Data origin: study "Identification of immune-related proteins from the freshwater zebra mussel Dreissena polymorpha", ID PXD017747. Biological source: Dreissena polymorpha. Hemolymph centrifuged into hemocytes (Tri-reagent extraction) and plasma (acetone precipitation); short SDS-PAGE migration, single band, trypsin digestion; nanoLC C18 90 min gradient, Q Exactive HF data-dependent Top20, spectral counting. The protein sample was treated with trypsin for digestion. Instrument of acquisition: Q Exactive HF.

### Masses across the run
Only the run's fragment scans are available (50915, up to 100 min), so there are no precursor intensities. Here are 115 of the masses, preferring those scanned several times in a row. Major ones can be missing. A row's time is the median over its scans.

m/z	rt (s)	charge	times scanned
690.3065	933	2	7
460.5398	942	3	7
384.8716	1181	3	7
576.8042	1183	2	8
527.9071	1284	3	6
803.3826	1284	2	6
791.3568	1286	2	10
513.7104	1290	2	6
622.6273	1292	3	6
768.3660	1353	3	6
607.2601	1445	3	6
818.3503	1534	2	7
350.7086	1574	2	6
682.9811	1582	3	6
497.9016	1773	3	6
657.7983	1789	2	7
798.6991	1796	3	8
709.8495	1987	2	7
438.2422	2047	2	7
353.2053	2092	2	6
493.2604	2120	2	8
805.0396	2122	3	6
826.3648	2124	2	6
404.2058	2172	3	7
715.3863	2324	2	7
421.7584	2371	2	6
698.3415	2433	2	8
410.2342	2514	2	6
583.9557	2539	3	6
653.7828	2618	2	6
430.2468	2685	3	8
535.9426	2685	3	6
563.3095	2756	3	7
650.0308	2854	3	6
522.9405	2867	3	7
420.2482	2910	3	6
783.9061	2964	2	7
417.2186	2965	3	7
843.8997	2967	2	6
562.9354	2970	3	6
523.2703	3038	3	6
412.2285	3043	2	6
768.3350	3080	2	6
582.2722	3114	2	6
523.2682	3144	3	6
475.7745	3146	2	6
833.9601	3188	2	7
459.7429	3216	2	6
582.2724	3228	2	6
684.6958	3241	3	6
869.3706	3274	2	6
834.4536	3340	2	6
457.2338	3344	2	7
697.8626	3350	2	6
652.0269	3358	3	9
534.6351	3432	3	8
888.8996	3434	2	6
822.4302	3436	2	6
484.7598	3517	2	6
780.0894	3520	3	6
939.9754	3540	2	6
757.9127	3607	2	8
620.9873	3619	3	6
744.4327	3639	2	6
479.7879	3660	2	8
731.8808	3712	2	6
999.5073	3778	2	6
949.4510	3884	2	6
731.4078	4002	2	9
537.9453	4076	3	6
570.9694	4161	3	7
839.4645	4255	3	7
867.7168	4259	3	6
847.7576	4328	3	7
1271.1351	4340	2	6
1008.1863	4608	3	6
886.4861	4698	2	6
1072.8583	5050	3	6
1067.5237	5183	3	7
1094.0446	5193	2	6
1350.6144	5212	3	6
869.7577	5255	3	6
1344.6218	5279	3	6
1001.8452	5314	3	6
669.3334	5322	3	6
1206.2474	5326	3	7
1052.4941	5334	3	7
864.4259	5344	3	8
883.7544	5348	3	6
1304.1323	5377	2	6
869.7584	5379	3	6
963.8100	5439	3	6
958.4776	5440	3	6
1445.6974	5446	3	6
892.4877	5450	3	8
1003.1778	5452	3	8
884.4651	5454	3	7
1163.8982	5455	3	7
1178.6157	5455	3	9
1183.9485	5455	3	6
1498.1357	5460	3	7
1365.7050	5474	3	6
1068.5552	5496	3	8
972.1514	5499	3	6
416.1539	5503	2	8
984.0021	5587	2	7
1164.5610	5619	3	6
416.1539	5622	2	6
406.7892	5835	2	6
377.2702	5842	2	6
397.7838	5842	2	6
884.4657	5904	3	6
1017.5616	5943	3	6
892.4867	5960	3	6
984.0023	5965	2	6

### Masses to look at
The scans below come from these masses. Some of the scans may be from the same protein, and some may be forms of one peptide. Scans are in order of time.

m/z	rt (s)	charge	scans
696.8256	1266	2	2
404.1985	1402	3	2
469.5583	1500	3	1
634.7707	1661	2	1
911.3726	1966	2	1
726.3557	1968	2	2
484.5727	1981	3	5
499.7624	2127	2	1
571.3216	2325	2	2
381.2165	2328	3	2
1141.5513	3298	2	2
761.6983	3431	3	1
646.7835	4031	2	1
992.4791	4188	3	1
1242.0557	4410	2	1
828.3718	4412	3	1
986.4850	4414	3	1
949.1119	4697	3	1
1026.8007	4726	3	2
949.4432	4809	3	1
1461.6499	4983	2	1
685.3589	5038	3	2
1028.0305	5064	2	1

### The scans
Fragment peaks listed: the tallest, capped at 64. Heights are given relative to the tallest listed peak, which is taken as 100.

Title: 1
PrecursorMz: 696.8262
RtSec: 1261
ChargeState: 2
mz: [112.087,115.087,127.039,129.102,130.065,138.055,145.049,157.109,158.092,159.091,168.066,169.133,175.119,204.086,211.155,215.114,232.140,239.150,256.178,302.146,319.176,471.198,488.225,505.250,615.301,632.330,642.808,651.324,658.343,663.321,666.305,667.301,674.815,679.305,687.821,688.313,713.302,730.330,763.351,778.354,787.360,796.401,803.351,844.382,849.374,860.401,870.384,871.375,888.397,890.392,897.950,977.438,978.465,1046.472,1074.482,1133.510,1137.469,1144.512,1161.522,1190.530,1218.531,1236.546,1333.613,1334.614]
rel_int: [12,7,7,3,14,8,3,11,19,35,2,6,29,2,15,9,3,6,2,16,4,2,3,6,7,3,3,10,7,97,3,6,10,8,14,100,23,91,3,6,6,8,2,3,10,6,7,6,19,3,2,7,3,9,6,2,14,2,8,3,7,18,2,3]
ID: RVC(+57.02)QADGTWSGR (99%)
Fragment assignments: 175.119 = y1, 232.140 = y2, 319.176 = y3, 505.250 = y4, 663.321 = y6, 778.354 = y7, 849.374 = y8, 977.438 = y9, 1137.469 = y10, 1236.546 = y11, 256.178 = b2, 615.301 = b5, 730.330 = b6, 787.360 = b7, 888.397 = b8, 1074.482 = b9, 1161.522 = b10, 1218.531 = b11, 157.109 = y1-H2O, 158.092 = y1-NH3, 215.114 = y2-NH3, 302.146 = y3-NH3, 488.225 = y4-NH3, 239.150 = b2-NH3, 713.302 = b6-NH3, 870.384 = b8-H2O, 871.375 = b8-NH3, 860.401 = a8, 1133.510 = a10, 1190.530 = a11, 687.821 = p-H2O^2, 688.313 = p-NH3^2, 112.087 = imm R-NH3, 159.091 = imm W

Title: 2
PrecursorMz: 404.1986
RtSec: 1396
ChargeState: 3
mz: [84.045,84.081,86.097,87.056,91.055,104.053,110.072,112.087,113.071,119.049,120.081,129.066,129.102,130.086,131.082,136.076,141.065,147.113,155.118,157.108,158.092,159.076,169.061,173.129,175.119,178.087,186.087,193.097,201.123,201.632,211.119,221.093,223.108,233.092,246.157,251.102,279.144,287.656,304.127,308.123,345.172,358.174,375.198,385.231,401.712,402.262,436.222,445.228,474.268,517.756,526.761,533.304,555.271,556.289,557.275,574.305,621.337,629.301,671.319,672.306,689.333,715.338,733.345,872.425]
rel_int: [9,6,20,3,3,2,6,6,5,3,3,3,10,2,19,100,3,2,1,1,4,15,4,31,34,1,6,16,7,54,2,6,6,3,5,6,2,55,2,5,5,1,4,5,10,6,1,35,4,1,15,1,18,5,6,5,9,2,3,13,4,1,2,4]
ID: TGYSIDGDARR (99%)
Fragment assignments: 175.119 = y1, 402.262 = y3, 201.632 = y3^2, 574.305 = y5, 287.656 = y5^2, 689.333 = y6, 345.172 = y6^2, 401.712 = y7^2, 445.228 = y8^2, 526.761 = y9^2, 555.271 = y10^2, 159.076 = b2, 157.108 = y1-H2O, 158.092 = y1-NH3, 385.231 = y3-NH3, 557.275 = y5-NH3, 279.144 = y5-NH3^2, 671.319 = y6-H2O, 672.306 = y6-NH3, 872.425 = y8-NH3, 436.222 = y8-H2O^2, 517.756 = y9-H2O^2, 141.065 = b2-H2O, 304.127 = b3-H2O, 131.082 = a2, 173.129 = int. SI-CO, 193.097 = int. GY-CO, 201.123 = int. SI, 221.093 = int. GY, 223.108 = int. YS-CO, 233.092 = int. YS-H2O, 251.102 = int. YS, 308.123 = int. GYS, 86.097 = imm L/I, 112.087 = imm R-NH3, 136.076 = imm Y

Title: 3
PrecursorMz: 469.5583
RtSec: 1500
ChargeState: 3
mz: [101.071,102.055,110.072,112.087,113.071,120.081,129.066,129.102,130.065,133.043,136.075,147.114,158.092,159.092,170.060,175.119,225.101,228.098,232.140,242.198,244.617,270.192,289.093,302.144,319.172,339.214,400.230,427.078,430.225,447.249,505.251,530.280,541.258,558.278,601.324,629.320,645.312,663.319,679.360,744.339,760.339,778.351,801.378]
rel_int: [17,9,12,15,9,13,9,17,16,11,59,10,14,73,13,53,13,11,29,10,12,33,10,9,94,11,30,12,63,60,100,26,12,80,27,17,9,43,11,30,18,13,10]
Compared with scan 1, this peptide measures about 14.02 Da heavier. The peaks in common include scan 1's y1, y2, y3, y4, y6 and y7. Shifted by that mass: scan 1's b2 to 270.192, b5 to 629.320, b6 to 744.339, b7 to 801.378.
ID: R(+14.02)VC(+57.02)QADGTWSGR (90%)
Fragment assignments: 175.119 = y1, 232.140 = y2, 319.172 = y3, 505.251 = y4, 663.319 = y6, 778.351 = y7, 270.192 = b2, 430.225 = b3, 558.278 = b4, 629.320 = b5, 744.339 = b6, 801.378 = b7, 158.092 = y1-NH3, 302.144 = y3-NH3, 244.617 = y4-NH3^2, 645.312 = y6-H2O, 760.339 = y7-H2O, 541.258 = b4-NH3, 242.198 = a2, 601.324 = a5, 101.071 = imm Q, 112.087 = imm R-NH3, 133.043 = imm C(cam), 159.092 = imm W

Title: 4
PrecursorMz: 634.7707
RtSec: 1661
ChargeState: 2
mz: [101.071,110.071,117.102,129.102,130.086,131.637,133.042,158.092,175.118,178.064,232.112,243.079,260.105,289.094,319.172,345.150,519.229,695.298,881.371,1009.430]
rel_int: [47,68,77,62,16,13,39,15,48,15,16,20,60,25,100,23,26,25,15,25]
ID: VC(+57.02)QADGTW(+31.99)SGR (85%)
Fragment assignments: 175.118 = y1, 319.172 = y3, 881.371 = y8, 1009.430 = y9, 260.105 = b2, 158.092 = y1-NH3, 519.229 = y4-H2O, 232.112 = a2, 289.094 = int. C(+57.02)Q, 101.071 = imm Q, 133.042 = imm C(cam)

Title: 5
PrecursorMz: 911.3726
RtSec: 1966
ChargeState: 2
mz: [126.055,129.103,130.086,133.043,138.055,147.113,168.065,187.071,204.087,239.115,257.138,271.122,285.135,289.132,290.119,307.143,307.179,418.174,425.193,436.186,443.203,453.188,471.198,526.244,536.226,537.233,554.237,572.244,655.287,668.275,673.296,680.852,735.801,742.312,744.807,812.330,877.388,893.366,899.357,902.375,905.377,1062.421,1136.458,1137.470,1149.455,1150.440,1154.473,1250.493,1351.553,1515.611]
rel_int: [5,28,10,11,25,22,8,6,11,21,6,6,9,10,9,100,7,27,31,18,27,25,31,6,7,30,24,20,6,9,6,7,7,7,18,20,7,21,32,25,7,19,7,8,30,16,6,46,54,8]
ID: EGFHTTSYSGSMTEC(+57.02)K (99%)
Fragment assignments: 147.113 = y1, 307.143 = y2, 436.186 = y3, 537.233 = y4, 668.275 = y5, 812.330 = y7, 899.357 = y8, 1062.421 = y9, 1149.455 = y10, 1250.493 = y11, 1351.553 = y12, 744.807 = y13^2, 187.071 = b2, 471.198 = b4, 572.244 = b5, 673.296 = b6, 1154.473 = b11, 1515.611 = b14, 129.103 = y1-H2O, 130.086 = y1-NH3, 289.132 = y2-H2O, 290.119 = y2-NH3, 418.174 = y3-H2O, 735.801 = y13-H2O^2, 453.188 = b4-H2O, 554.237 = b5-H2O, 655.287 = b6-H2O, 742.312 = b7-H2O, 905.377 = b8-H2O, 1136.458 = b11-H2O, 443.203 = a4, 902.375 = p-H2O^2, 239.115 = int. HT, 257.138 = int. FH-CO, 285.135 = int. FH, 133.043 = imm C(cam), 1137.470 = b11-H2O+i

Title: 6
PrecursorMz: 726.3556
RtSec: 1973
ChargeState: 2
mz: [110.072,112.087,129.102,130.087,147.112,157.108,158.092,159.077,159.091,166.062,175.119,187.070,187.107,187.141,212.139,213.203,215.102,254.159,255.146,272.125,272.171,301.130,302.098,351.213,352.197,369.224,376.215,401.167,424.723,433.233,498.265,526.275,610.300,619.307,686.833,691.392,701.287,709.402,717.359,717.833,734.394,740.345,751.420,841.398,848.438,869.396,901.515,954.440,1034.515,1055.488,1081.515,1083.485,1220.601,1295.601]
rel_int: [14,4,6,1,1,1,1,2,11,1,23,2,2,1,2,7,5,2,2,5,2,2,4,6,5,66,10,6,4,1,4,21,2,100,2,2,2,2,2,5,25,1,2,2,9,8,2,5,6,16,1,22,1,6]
ID: VDGEWNPREPPR (99%)
Fragment assignments: 175.119 = y1, 272.171 = y2, 369.224 = y3, 498.265 = y4, 751.420 = y6, 376.215 = y6^2, 433.233 = y7^2, 526.275 = y8^2, 619.307 = y10^2, 215.102 = b2, 272.125 = b3, 401.167 = b4, 701.287 = b6, 954.440 = b8, 1083.485 = b9, 157.108 = y1-H2O, 158.092 = y1-NH3, 254.159 = y2-H2O, 255.146 = y2-NH3, 351.213 = y3-H2O, 352.197 = y3-NH3, 734.394 = y6-NH3, 848.438 = y7-NH3, 424.723 = y7-NH3^2, 1034.515 = y8-NH3, 610.300 = y10-H2O^2, 187.107 = a2, 1055.488 = a9, 717.833 = p-NH3^2, 159.077 = int. GE-CO, 187.070 = int. GE, 301.130 = int. WN, 302.098 = int. DGE, 112.087 = imm R-NH3, 159.091 = imm W

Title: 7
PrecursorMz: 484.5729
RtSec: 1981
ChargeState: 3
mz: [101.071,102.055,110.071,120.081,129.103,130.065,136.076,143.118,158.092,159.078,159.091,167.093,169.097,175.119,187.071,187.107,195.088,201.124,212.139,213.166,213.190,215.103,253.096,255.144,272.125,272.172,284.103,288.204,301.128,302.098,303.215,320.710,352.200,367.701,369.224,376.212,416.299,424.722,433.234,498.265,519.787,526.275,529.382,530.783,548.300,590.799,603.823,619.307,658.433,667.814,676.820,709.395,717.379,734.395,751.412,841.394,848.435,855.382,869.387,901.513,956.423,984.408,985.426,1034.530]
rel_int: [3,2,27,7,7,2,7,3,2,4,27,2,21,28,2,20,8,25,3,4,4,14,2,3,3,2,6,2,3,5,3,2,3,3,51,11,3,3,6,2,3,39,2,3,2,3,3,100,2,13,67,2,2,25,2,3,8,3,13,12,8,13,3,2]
The same neutral mass as scan 6, at another charge and at about the same time. Recurring here: that scan's y2, y3, y4, y6, y6^2, y7^2, y8^2 and y10^2.
ID: VDGEWNPREPPR (99%)
Fragment assignments: 175.119 = y1, 272.172 = y2, 369.224 = y3, 498.265 = y4, 751.412 = y6, 376.212 = y6^2, 433.234 = y7^2, 526.275 = y8^2, 590.799 = y9^2, 619.307 = y10^2, 676.820 = y11^2, 215.103 = b2, 272.125 = b3, 158.092 = y1-NH3, 255.144 = y2-NH3, 352.200 = y3-NH3, 734.395 = y6-NH3, 367.701 = y6-NH3^2, 848.435 = y7-NH3, 424.722 = y7-NH3^2, 667.814 = y11-H2O^2, 187.107 = a2, 159.078 = int. GE-CO, 187.071 = int. GE, 301.128 = int. WN, 302.098 = int. DGE, 102.055 = imm E, 159.091 = imm W

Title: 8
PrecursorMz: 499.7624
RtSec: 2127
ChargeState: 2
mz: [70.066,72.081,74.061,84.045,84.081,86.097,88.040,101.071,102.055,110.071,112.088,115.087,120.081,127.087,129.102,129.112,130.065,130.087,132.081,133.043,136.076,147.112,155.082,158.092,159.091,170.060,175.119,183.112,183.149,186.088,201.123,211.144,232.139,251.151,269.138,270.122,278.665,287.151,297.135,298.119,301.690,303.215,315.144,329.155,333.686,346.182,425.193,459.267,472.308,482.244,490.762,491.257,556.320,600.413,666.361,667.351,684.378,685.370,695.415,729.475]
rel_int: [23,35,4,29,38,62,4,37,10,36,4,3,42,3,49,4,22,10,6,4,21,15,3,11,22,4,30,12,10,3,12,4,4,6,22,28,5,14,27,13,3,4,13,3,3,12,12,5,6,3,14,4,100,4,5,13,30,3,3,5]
ID: QWQPINGR (99%)
Fragment assignments: 175.119 = y1, 232.139 = y2, 346.182 = y3, 459.267 = y4, 556.320 = y5, 278.665 = y5^2, 684.378 = y6, 315.144 = b2, 158.092 = y1-NH3, 329.155 = y3-NH3, 667.351 = y6-NH3, 297.135 = b2-H2O, 298.119 = b2-NH3, 425.193 = b3-H2O, 101.071 = a1, 287.151 = a2, 490.762 = p-H2O^2, 183.149 = int. PI-CO, 211.144 = int. PI, 70.066 = imm P, 84.045 = imm Q-NH3, 86.097 = imm L/I, 112.088 = imm R-NH3, 129.112 = imm R, 159.091 = imm W

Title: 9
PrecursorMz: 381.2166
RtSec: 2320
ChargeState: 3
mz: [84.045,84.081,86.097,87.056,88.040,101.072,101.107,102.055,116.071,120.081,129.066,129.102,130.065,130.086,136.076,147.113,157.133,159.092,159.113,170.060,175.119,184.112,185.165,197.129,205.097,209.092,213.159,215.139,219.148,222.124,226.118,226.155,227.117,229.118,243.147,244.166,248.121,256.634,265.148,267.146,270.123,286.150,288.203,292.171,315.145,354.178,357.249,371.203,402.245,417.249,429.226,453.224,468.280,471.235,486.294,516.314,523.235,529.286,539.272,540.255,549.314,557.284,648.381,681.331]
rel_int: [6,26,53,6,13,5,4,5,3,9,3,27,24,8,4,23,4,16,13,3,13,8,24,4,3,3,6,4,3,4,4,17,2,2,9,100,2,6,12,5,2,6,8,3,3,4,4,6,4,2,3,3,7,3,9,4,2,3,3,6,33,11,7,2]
ID: NKQWVEIPK (99%)
Fragment assignments: 147.113 = y1, 244.166 = y2, 357.249 = y3, 486.294 = y4, 243.147 = b2, 371.203 = b3, 557.284 = b4, 129.102 = y1-H2O, 130.086 = y1-NH3, 226.155 = y2-H2O, 468.280 = y4-H2O, 226.118 = b2-NH3, 354.178 = b3-NH3, 539.272 = b4-H2O, 540.255 = b4-NH3, 87.056 = a1, 529.286 = a4, 229.118 = int. VE, 315.145 = int. QW, 84.045 = imm E-H2O, 84.081 = imm K-NH3, 86.097 = imm L/I, 101.072 = imm Q, 101.107 = imm K, 102.055 = imm E, 159.092 = imm W

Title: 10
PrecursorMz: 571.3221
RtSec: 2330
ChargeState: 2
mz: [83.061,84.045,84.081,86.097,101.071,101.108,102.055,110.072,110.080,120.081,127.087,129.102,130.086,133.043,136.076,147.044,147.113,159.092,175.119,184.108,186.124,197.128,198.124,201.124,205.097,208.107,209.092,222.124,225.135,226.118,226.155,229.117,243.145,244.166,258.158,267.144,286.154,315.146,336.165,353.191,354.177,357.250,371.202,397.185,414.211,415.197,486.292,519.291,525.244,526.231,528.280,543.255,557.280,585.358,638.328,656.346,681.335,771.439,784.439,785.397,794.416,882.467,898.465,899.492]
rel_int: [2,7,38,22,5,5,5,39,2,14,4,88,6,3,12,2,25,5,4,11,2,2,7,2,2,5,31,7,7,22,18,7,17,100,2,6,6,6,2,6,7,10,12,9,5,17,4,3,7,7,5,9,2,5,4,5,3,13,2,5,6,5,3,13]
Same neutral mass as scan 9, at another charge and at about the same time. The peaks in common include that scan's b2, b3, b4, y1, y2, y3 and y4.
ID: NKQWVEIPK (99%)
Fragment assignments: 147.113 = y1, 244.166 = y2, 357.250 = y3, 486.292 = y4, 585.358 = y5, 771.439 = y6, 899.492 = y7, 243.145 = b2, 371.202 = b3, 557.280 = b4, 656.346 = b5, 785.397 = b6, 898.465 = b7, 129.102 = y1-H2O, 130.086 = y1-NH3, 226.155 = y2-H2O, 882.467 = y7-NH3, 225.135 = b2-H2O, 226.118 = b2-NH3, 353.191 = b3-H2O, 354.177 = b3-NH3, 201.124 = int. VE-CO, 229.117 = int. VE, 258.158 = int. WV-CO, 286.154 = int. WV, 315.146 = int. QW, 397.185 = int. WVE-H2O, 414.211 = int. QWV, 415.197 = int. WVE, 528.280 = int. WVEI, 543.255 = int. QWVE, 84.045 = imm E-H2O, 84.081 = imm K-NH3, 86.097 = imm L/I, 101.071 = imm Q, 101.108 = imm K, 102.055 = imm E, 159.092 = imm W

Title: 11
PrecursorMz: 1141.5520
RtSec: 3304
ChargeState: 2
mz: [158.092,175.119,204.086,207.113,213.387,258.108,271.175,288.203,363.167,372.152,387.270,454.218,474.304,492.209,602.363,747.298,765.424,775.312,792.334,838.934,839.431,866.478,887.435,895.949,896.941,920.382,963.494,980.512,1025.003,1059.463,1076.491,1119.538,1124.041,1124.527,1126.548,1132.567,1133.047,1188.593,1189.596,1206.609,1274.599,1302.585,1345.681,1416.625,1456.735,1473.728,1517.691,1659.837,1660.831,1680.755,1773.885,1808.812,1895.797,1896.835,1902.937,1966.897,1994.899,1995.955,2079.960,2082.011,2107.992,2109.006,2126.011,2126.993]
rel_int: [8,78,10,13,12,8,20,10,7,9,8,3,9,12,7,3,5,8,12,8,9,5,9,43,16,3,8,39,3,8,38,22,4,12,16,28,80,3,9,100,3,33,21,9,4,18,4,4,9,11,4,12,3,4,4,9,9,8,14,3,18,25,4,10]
ID: SFQENWQRPENTYQSVIR (99%)
Fragment assignments: 175.119 = y1, 288.203 = y2, 387.270 = y3, 474.304 = y4, 602.363 = y5, 765.424 = y6, 866.478 = y7, 980.512 = y8, 1206.609 = y10, 838.934 = y13^2, 895.949 = y14^2, 363.167 = b3, 492.209 = b4, 792.334 = b6, 920.382 = b7, 1076.491 = b8, 1302.585 = b10, 1416.625 = b11, 1517.691 = b12, 1680.755 = b13, 1808.812 = b14, 1994.899 = b16, 2107.992 = b17, 158.092 = y1-NH3, 271.175 = y2-NH3, 963.494 = y8-NH3, 1188.593 = y10-H2O, 1189.596 = y10-NH3, 1345.681 = y11-NH3, 1473.728 = y12-NH3, 1659.837 = y13-NH3, 1773.885 = y14-NH3, 887.435 = y14-NH3^2, 1902.937 = y15-NH3, 775.312 = b6-NH3, 1059.463 = b8-NH3, 207.113 = a2, 1274.599 = a10, 1966.897 = a16, 1133.047 = p-NH3^2, 258.108 = int. QE, 372.152 = int. QEN, 839.431 = y13^2+i, 2109.006 = b17+i

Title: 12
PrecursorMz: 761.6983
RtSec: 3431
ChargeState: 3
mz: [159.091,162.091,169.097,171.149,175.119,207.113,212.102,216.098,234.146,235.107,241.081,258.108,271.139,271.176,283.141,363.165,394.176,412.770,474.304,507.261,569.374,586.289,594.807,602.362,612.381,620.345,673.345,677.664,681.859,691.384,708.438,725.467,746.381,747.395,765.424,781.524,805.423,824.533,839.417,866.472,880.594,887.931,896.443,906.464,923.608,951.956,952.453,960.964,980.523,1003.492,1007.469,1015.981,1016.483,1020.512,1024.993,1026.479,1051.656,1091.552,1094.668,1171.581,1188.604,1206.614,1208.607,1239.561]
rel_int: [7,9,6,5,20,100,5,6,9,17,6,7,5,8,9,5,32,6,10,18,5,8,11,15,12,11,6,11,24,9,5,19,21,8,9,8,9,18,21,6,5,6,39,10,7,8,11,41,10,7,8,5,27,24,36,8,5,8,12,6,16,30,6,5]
Relative to scan 11, the neutral mass is about 0.98 Da heavier. Recurring here: that scan's b3, y1, y4, y5, y6, y7, y8 and y10. Shifted by that mass, divided by the ion's charge: that scan's y13^2 to 839.417, y14^2 to 896.443.
ID: SFQENWQ(+0.98)RPENTYQSVIR (98%)
Fragment assignments: 175.119 = y1, 474.304 = y4, 602.362 = y5, 765.424 = y6, 866.472 = y7, 980.523 = y8, 1206.614 = y10, 681.859 = y11^2, 746.381 = y12^2, 839.417 = y13^2, 896.443 = y14^2, 960.964 = y15^2, 1024.993 = y16^2, 235.107 = b2, 363.165 = b3, 271.176 = y2-NH3, 1091.552 = y9-H2O, 1188.604 = y10-H2O, 594.807 = y10-H2O^2, 673.345 = y11-NH3^2, 887.931 = y14-NH3^2, 951.956 = y15-H2O^2, 952.453 = y15-NH3^2, 1015.981 = y16-H2O^2, 1016.483 = y16-NH3^2, 207.113 = a2, 216.098 = int. NT, 258.108 = int. QE, 159.091 = imm W

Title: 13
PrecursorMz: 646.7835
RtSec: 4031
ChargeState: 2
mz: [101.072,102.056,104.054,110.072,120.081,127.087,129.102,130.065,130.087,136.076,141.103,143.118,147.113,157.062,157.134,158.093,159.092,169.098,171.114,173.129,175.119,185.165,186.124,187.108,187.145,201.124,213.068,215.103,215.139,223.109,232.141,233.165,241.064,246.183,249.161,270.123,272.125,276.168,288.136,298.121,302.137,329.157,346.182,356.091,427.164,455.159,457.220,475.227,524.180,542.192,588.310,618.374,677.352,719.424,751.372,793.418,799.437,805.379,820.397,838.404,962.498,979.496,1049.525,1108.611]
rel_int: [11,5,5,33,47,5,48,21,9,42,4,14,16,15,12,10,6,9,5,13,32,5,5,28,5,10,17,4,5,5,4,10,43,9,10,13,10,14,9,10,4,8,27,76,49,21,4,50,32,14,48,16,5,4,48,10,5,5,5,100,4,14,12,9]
ID: C(+39.99)PDVSYIENGR (75%)
Fragment assignments: 175.119 = y1, 232.141 = y2, 346.182 = y3, 475.227 = y4, 588.310 = y5, 751.372 = y6, 838.404 = y7, 241.064 = b2, 356.091 = b3, 455.159 = b4, 542.192 = b5, 158.093 = y1-NH3, 329.157 = y3-NH3, 457.220 = y4-H2O, 820.397 = y7-H2O, 524.180 = b5-H2O, 213.068 = a2, 427.164 = a4, 169.098 = int. VS-H2O, 187.108 = int. VS, 215.103 = int. DV, 302.137 = int. DVS, 102.056 = imm E, 136.076 = imm Y

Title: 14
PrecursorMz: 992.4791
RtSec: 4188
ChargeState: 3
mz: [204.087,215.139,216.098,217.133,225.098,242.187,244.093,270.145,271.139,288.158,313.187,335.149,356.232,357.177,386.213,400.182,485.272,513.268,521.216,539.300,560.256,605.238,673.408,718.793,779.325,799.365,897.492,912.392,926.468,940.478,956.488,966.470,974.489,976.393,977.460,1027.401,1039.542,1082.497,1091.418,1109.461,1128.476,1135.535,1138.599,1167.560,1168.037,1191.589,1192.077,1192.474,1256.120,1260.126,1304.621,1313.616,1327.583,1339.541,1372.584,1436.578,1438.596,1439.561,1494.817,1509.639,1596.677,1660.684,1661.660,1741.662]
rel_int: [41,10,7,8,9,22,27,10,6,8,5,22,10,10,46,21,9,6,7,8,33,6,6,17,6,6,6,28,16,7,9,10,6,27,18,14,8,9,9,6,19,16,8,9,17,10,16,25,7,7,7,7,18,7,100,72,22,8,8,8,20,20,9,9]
ID: IKNELGNFKLISYPYTDYTTM(+15.99)EC(+57.02)R picked at isotope +3 (80%); IKNELGN(+0.98)FKLISYPYTDYTTM(+15.99)EC(+57.02)R picked at isotope +2 (5%)
A deamidated peptide is hard to tell from a heavier isotope of the unmodified one.
Fragment assignments, taking the likeliest candidate: 335.149 = y2, 976.393 = y7, 1091.418 = y8, 1192.474 = y9, 242.187 = b2, 356.232 = b3, 485.272 = b4, 912.392 = y7-CH4SO

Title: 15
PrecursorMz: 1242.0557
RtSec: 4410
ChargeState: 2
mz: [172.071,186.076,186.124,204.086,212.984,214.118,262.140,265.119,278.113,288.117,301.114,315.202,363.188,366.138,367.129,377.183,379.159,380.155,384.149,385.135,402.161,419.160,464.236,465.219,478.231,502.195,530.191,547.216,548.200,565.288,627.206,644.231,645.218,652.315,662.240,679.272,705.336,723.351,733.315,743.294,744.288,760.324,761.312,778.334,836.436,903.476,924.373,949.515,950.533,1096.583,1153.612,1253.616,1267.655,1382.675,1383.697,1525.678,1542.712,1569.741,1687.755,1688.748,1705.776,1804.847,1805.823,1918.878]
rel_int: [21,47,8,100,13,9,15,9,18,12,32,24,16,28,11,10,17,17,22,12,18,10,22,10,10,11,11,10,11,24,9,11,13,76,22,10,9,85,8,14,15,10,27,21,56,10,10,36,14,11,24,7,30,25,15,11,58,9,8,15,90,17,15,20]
ID: NGETYNVYC(+57.02)DNGFLLASTTTDK (99%)
Fragment assignments: 262.140 = y2, 363.188 = y3, 464.236 = y4, 565.288 = y5, 652.315 = y6, 723.351 = y7, 836.436 = y8, 949.515 = y9, 1096.583 = y10, 1153.612 = y11, 1267.655 = y12, 1382.675 = y13, 1542.712 = y14, 1705.776 = y15, 1804.847 = y16, 1918.878 = y17, 172.071 = b2, 301.114 = b3, 402.161 = b4, 679.272 = b6, 778.334 = b7, 705.336 = y7-H2O, 1525.678 = y14-NH3, 1687.755 = y15-H2O, 1688.748 = y15-NH3, 384.149 = b4-H2O, 385.135 = b4-NH3, 547.216 = b5-H2O, 548.200 = b5-NH3, 662.240 = b6-NH3, 760.324 = b7-H2O, 761.312 = b7-NH3, 924.373 = b8-NH3, 186.124 = int. NV-CO, 214.118 = int. NV, 265.119 = int. TY, 278.113 = int. YN, 288.117 = int. GET, 377.183 = int. YNV, 379.159 = int. TYN, 478.231 = int. TYNV

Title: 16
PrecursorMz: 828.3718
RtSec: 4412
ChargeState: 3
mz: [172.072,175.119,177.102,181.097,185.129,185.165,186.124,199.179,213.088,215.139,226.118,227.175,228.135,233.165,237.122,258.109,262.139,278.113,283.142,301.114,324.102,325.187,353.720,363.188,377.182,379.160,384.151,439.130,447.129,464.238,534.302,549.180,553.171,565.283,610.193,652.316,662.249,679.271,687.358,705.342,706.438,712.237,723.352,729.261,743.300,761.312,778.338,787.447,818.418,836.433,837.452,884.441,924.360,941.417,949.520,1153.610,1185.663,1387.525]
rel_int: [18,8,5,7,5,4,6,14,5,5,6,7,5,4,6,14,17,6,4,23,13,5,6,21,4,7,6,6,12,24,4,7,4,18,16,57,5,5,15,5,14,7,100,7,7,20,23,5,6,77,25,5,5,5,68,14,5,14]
The same neutral mass as scan 15, in a different charge state and at about the same time. Recurring here: that scan's y3, y4, y5, y6, y7, y8, y9 and y11.
ID: NGETYNVYC(+57.02)DNGFLLASTTTDK (99%)
Fragment assignments: 262.139 = y2, 363.188 = y3, 464.238 = y4, 565.283 = y5, 283.142 = y5^2, 652.316 = y6, 723.352 = y7, 836.433 = y8, 949.520 = y9, 1153.610 = y11, 172.072 = b2, 301.114 = b3, 679.271 = b6, 778.338 = b7, 1387.525 = b12, 705.342 = y7-H2O, 818.418 = y8-H2O, 384.151 = b4-H2O, 662.249 = b6-NH3, 761.312 = b7-NH3, 185.129 = int. LA, 199.179 = int. LL-CO, 227.175 = int. LL, 278.113 = int. YN, 324.102 = int. YC(+57.02), 377.182 = int. YNV, 379.160 = int. TYN, 439.130 = int. YC(+57.02)D, 447.129 = int. C(+57.02)DNG, 553.171 = int. YC(+57.02)DN

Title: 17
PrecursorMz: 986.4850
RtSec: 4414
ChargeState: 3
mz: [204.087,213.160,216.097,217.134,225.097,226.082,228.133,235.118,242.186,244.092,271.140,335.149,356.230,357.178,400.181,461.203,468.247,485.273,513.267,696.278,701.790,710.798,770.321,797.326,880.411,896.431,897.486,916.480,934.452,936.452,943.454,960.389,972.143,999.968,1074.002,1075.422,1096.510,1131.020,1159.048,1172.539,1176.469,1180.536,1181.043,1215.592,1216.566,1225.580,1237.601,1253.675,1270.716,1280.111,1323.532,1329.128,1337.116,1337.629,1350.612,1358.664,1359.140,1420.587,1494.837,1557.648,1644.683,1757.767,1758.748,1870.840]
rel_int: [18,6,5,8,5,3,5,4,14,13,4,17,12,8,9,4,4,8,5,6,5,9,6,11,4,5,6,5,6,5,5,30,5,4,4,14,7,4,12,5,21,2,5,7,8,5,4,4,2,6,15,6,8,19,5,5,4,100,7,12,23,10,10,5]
ID: IKNELGNFKLISYPYTDYTTMEC(+57.02)R picked at isotope +1 (90%)
Fragment assignments: 335.149 = y2, 696.278 = y5, 797.326 = y6, 960.389 = y7, 1075.422 = y8, 1176.469 = y9, 242.186 = b2, 356.230 = b3, 485.273 = b4, 916.480 = b8, 468.247 = b4-NH3, 357.178 = int. NEL

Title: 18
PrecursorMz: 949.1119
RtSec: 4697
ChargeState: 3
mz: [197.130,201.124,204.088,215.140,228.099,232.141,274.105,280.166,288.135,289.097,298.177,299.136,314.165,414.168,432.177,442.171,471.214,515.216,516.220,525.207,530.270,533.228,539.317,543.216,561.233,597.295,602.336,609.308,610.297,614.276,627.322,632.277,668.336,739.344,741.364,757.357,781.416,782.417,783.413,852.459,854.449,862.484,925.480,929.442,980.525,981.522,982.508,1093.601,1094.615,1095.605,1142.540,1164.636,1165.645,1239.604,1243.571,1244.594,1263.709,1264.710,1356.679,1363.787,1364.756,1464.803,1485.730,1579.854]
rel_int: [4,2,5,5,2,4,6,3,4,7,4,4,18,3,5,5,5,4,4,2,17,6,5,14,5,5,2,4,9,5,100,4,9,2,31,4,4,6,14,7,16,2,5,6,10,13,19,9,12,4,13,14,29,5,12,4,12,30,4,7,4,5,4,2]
ID: DGTWTPVTLQC(+57.02)TELTC(+57.02)GALNPPSNGR (99%)
Fragment assignments: 232.141 = y2, 530.270 = y5, 627.322 = y6, 314.165 = y6^2, 741.364 = y7, 854.449 = y8, 925.480 = y9, 982.508 = y10, 1142.540 = y11, 1356.679 = y13, 1485.730 = y14, 274.105 = b3, 561.233 = b5, 757.357 = b7, 609.308 = y6-H2O, 610.297 = y6-NH3, 442.171 = b4-H2O, 543.216 = b5-H2O, 739.344 = b7-H2O, 197.130 = int. PV, 201.124 = int. VT, 215.140 = int. TL, 280.166 = int. TPV-H2O, 288.135 = int. TW, 289.097 = int. QC(+57.02), 298.177 = int. TPV, 299.136 = int. PSN, 539.317 = int. PVTLQ

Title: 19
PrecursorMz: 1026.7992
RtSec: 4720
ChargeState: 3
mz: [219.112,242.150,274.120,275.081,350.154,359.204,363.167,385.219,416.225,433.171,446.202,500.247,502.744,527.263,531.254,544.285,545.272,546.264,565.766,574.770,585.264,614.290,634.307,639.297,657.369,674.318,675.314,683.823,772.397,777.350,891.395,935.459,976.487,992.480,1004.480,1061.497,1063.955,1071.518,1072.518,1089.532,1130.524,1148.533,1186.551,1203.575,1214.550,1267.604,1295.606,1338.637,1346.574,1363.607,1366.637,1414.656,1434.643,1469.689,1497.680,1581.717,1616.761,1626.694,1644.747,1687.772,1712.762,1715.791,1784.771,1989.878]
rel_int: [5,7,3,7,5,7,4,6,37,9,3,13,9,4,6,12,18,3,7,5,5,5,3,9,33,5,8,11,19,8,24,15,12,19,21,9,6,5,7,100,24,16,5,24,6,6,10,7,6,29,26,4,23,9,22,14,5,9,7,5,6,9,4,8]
ID: RLDDNYNIGSFAMFAC(+57.02)NPGYDLQGPSR (99%)
Fragment assignments: 359.204 = y3, 416.225 = y4, 544.285 = y5, 657.369 = y6, 772.397 = y7, 935.459 = y8, 992.480 = y9, 1089.532 = y10, 545.272 = y10^2, 1203.575 = y11, 1363.607 = y12, 1434.643 = y13, 1581.717 = y14, 1712.762 = y15, 385.219 = b3, 500.247 = b4, 614.290 = b5, 777.350 = b6, 891.395 = b7, 446.202 = b7^2, 1004.480 = b8, 502.744 = b8^2, 1061.497 = b9, 531.254 = b9^2, 1148.533 = b10, 574.770 = b10^2, 1295.606 = b11, 1366.637 = b12, 683.823 = b12^2, 1497.680 = b13, 1644.747 = b14, 1715.791 = b15, 1071.518 = y10-H2O, 1186.551 = y11-NH3, 1346.574 = y12-NH3, 1130.524 = b10-H2O, 565.766 = b10-H2O^2, 639.297 = b11-H2O^2, 675.314 = b12-NH3^2, 1063.955 = b19-NH3^2, 976.487 = a8, 1267.604 = a11, 1338.637 = a12, 1469.689 = a13, 1616.761 = a14, 219.112 = int. FA, 242.150 = int. LQ, 275.081 = int. C(+57.02)N, 350.154 = int. FAM, 363.167 = int. GSFA, 433.171 = int. PGYD, 674.318 = int. PGYDLQ, 1072.518 = y10-H2O+i

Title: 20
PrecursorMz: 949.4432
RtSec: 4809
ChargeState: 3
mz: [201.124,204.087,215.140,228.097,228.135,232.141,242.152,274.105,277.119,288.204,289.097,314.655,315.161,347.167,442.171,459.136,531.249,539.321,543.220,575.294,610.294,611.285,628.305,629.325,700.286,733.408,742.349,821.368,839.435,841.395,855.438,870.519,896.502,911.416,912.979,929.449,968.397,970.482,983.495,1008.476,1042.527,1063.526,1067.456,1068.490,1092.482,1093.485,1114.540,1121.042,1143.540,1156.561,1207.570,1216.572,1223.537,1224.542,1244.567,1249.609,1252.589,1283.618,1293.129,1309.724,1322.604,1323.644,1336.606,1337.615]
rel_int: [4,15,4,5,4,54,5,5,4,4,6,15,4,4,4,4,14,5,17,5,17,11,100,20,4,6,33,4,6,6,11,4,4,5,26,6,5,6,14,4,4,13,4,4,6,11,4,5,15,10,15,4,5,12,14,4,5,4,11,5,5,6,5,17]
Against scan 18, the neutral mass is about 0.99 Da heavier. Shared peaks include scan 18's b3 and y2. Moved by the same mass, divided by the ion's charge: that scan's y6 to 628.305, y6^2 to 314.655, y7 to 742.349, y8 to 855.438, y10 to 983.495.
ID: DGTWTPVTLQC(+57.02)TELTC(+57.02)GALNPPSN(+0.98)GR (90%)
Fragment assignments: 232.141 = y2, 347.167 = y3, 531.249 = y5, 628.305 = y6, 314.655 = y6^2, 742.349 = y7, 855.438 = y8, 983.495 = y10, 1143.540 = y11, 1244.567 = y12, 1337.615 = y24^2, 274.105 = b3, 610.294 = y6-H2O, 611.285 = y6-NH3, 442.171 = b4-H2O, 543.220 = b5-H2O, 201.124 = int. VT, 215.140 = int. TL, 228.135 = int. LN, 242.152 = int. LQ, 289.097 = int. QC(+57.02), 539.321 = int. PVTLQ

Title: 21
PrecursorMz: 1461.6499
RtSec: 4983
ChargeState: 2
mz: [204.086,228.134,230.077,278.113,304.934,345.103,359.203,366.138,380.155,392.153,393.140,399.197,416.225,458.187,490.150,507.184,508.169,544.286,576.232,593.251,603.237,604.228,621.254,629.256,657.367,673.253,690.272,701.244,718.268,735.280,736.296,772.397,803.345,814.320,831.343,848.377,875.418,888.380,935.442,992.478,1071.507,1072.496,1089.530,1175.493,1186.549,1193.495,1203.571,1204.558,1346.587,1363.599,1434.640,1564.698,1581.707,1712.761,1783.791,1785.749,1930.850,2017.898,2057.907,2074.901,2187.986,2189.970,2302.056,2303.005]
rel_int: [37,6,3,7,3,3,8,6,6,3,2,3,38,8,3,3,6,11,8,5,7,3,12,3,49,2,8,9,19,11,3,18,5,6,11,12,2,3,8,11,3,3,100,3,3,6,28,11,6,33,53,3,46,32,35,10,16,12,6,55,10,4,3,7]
Compared with scan 19, the neutral mass is about 156.09 Da lighter. Shared peaks include scan 19's y8, y9, y10, y11, y12, y13, y14 and y15. Shifted by that mass: scan 19's b6 to 621.254 (b5 here), b8 to 848.377 (b7 here).
ID: LDDNYNIGSFAMFAC(+57.02)NPGYDLQGPSR (99%)
Fragment assignments: 359.203 = y3, 416.225 = y4, 544.286 = y5, 657.367 = y6, 772.397 = y7, 935.442 = y8, 992.478 = y9, 1089.530 = y10, 1203.571 = y11, 1363.599 = y12, 1434.640 = y13, 1581.707 = y14, 1712.761 = y15, 1783.791 = y16, 1930.850 = y17, 2017.898 = y18, 2074.901 = y19, 2187.986 = y20, 2302.056 = y21, 458.187 = b4, 621.254 = b5, 848.377 = b7, 399.197 = y4-NH3, 1071.507 = y10-H2O, 1072.496 = y10-NH3, 1186.549 = y11-NH3, 1346.587 = y12-NH3, 1564.698 = y14-NH3, 2057.907 = y19-NH3, 603.237 = b5-H2O, 604.228 = b5-NH3, 718.268 = b6-NH3, 831.343 = b7-NH3, 888.380 = b8-NH3, 1193.495 = b11-NH3, 593.251 = a5, 228.134 = int. NI, 230.077 = int. DN, 278.113 = int. NY, 345.103 = int. DDN, 392.153 = int. NYN, 393.140 = int. DNY, 507.184 = int. DNYN, 508.169 = int. DDNY

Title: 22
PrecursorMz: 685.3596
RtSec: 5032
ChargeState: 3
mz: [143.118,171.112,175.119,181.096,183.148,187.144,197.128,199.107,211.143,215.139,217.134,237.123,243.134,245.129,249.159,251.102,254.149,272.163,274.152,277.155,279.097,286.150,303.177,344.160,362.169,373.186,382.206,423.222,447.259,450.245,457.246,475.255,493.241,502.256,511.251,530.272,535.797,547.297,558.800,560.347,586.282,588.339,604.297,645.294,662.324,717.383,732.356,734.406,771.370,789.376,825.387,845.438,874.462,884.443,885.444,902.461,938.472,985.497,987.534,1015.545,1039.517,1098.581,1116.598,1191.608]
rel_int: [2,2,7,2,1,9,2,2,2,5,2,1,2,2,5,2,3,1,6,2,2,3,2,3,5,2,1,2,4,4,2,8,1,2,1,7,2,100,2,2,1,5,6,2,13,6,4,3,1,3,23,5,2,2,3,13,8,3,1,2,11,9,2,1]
ID: IPTYLEQGLTLYDPFQR (99%)
Fragment assignments: 175.119 = y1, 303.177 = y2, 450.245 = y3, 547.297 = y4, 274.152 = y4^2, 662.324 = y5, 825.387 = y6, 938.472 = y7, 1039.517 = y8, 211.143 = b2, 475.255 = b4, 588.339 = b5, 717.383 = b6, 845.438 = b7, 902.461 = b8, 1015.545 = b9, 1116.598 = b10, 286.150 = y2-NH3, 530.272 = y4-NH3, 645.294 = y5-NH3, 1191.608 = y10-H2O, 457.246 = b4-H2O, 884.443 = b8-H2O, 1098.581 = b10-H2O, 183.148 = a2, 447.259 = a4, 560.347 = a5, 874.462 = a8, 143.118 = int. GL-CO, 171.112 = int. GL, 181.096 = int. PT-H2O, 187.144 = int. LT-CO, 197.128 = int. LT-H2O, 199.107 = int. PT, 215.139 = int. LT, 217.134 = int. PF-CO, 243.134 = int. LE, 245.129 = int. PF, 249.159 = int. YL-CO, 251.102 = int. YD-CO, 254.149 = int. GLT-H2O, 272.163 = int. GLT, 277.155 = int. YL, 279.097 = int. YD, 344.160 = int. PTY-H2O, 362.169 = int. PTY, 373.186 = int. PFQ, 604.297 = int. PTYLE, 732.356 = int. PTYLEQ, 885.444 = b8-H2O+i

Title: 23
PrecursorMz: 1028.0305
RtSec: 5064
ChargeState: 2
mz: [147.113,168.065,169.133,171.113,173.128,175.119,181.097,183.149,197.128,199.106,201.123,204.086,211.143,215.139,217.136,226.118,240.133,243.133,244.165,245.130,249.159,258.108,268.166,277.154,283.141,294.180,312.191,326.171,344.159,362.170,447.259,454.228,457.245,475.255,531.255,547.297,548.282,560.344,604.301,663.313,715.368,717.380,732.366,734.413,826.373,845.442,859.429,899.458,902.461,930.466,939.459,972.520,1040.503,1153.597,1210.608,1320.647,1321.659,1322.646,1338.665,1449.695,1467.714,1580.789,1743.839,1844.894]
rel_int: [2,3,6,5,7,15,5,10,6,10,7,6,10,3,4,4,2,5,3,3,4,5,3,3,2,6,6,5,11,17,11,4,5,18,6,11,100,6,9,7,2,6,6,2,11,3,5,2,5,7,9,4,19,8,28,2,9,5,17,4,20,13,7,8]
Relative to scan 22, the neutral mass is about 0.99 Da heavier. Shared peaks include scan 22's b2, b4, b6, b7, b8 and y1. Shifted by that mass: that scan's y4 to 548.282, y5 to 663.313, y6 to 826.373, y7 to 939.459, y8 to 1040.503.
ID: IPTYLEQGLTLYDPFQ(+0.98)R (95%)
Fragment assignments: 175.119 = y1, 548.282 = y4, 663.313 = y5, 826.373 = y6, 939.459 = y7, 1040.503 = y8, 1153.597 = y9, 1210.608 = y10, 1338.665 = y11, 1467.714 = y12, 1580.789 = y13, 1743.839 = y14, 1844.894 = y15, 211.143 = b2, 312.191 = b3, 475.255 = b4, 717.380 = b6, 845.442 = b7, 902.461 = b8, 531.255 = y4-NH3, 1320.647 = y11-H2O, 1449.695 = y12-H2O, 294.180 = b3-H2O, 457.245 = b4-H2O, 183.149 = a2, 447.259 = a4, 171.113 = int. GL, 181.097 = int. PT-H2O, 197.128 = int. LT-H2O, 199.106 = int. PT, 215.139 = int. LT, 243.133 = int. LE, 245.130 = int. PF, 249.159 = int. YL-CO, 258.108 = int. EQ, 277.154 = int. YL, 344.159 = int. PTY-H2O, 362.170 = int. PTY

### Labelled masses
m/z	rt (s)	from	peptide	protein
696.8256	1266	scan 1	RVC(+57.02)QADGTWSGR	Sushi, von Willebrand factor type A, EGF and pentraxin domain-containing protein 1 (A0A9D4J685)
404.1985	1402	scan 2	TGYSIDGDARR	Sushi, von Willebrand factor type A, EGF and pentraxin domain-containing protein 1 (A0A9D4J685)
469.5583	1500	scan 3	R(+14.02)VC(+57.02)QADGTWSGR	Sushi, von Willebrand factor type A, EGF and pentraxin domain-containing protein 1 (A0A9D4J685)
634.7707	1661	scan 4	VC(+57.02)QADGTW(+31.99)SGR	Sushi, von Willebrand factor type A, EGF and pentraxin domain-containing protein 1 (A0A9D4J685)
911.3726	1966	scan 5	EGFHTTSYSGSMTEC(+57.02)K	Sushi, von Willebrand factor type A, EGF and pentraxin domain-containing protein 1 (A0A9D4J685)
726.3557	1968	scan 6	VDGEWNPREPPR	Sushi, von Willebrand factor type A, EGF and pentraxin domain-containing protein 1 (A0A9D4J685)
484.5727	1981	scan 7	VDGEWNPREPPR	Sushi, von Willebrand factor type A, EGF and pentraxin domain-containing protein 1 (A0A9D4J685)
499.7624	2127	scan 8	QWQPINGR	Sushi, von Willebrand factor type A, EGF and pentraxin domain-containing protein 1 (A0A9D4J685)
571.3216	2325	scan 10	NKQWVEIPK	Sushi, von Willebrand factor type A, EGF and pentraxin domain-containing protein 1 (A0A9D4J685)
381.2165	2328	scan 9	NKQWVEIPK	Sushi, von Willebrand factor type A, EGF and pentraxin domain-containing protein 1 (A0A9D4J685)
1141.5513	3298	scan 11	SFQENWQRPENTYQSVIR	Sushi, von Willebrand factor type A, EGF and pentraxin domain-containing protein 1 (A0A9D4J685)
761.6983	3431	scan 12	SFQENWQ(+0.98)RPENTYQSVIR	Sushi, von Willebrand factor type A, EGF and pentraxin domain-containing protein 1 (A0A9D4J685)
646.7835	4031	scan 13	C(+39.99)PDVSYIENGR (uncertain)	a variant or close relative of Sushi, von Willebrand factor type A, EGF and pentraxin domain-containing protein 1 (A0A9D4J685), if the peptide is right
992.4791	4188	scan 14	IKNELGNFKLISYPYTDYTTM(+15.99)EC(+57.02)R picked at isotope +3 (uncertain)	Sushi, von Willebrand factor type A, EGF and pentraxin domain-containing protein 1 (A0A9D4J685)
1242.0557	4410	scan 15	NGETYNVYC(+57.02)DNGFLLASTTTDK	Sushi, von Willebrand factor type A, EGF and pentraxin domain-containing protein 1 (A0A9D4J685)
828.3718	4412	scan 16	NGETYNVYC(+57.02)DNGFLLASTTTDK	Sushi, von Willebrand factor type A, EGF and pentraxin domain-containing protein 1 (A0A9D4J685)
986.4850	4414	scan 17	IKNELGNFKLISYPYTDYTTMEC(+57.02)R picked at isotope +1	Sushi, von Willebrand factor type A, EGF and pentraxin domain-containing protein 1 (A0A9D4J685)
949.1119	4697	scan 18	DGTWTPVTLQC(+57.02)TELTC(+57.02)GALNPPSNGR	Sushi, von Willebrand factor type A, EGF and pentraxin domain-containing protein 1 (A0A9D4J685)
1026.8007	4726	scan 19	RLDDNYNIGSFAMFAC(+57.02)NPGYDLQGPSR	Sushi, von Willebrand factor type A, EGF and pentraxin domain-containing protein 1 (A0A9D4J685)
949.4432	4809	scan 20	DGTWTPVTLQC(+57.02)TELTC(+57.02)GALNPPSN(+0.98)GR	Sushi, von Willebrand factor type A, EGF and pentraxin domain-containing protein 1 (A0A9D4J685)
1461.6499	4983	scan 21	LDDNYNIGSFAMFAC(+57.02)NPGYDLQGPSR	Sushi, von Willebrand factor type A, EGF and pentraxin domain-containing protein 1 (A0A9D4J685)
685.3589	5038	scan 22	IPTYLEQGLTLYDPFQR	a variant or close relative of Sushi, von Willebrand factor type A, EGF and pentraxin domain-containing protein 1 (A0A9D4J685)
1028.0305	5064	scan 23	IPTYLEQGLTLYDPFQ(+0.98)R	a variant or close relative of Sushi, von Willebrand factor type A, EGF and pentraxin domain-containing protein 1 (A0A9D4J685)

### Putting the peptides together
- Scans 1, 2, 3, 4, 5, 6, 7, 8, 9, 10, 11, 12, 14, 15, 16, 17, 18, 19, 20, 21, 22 and 23: 14 peptides of Sushi, von Willebrand factor type A, EGF and pentraxin domain-containing protein 1 (DPMN_153624, A0A9D4J685) or of its close relatives. Scan 13 may belong here too.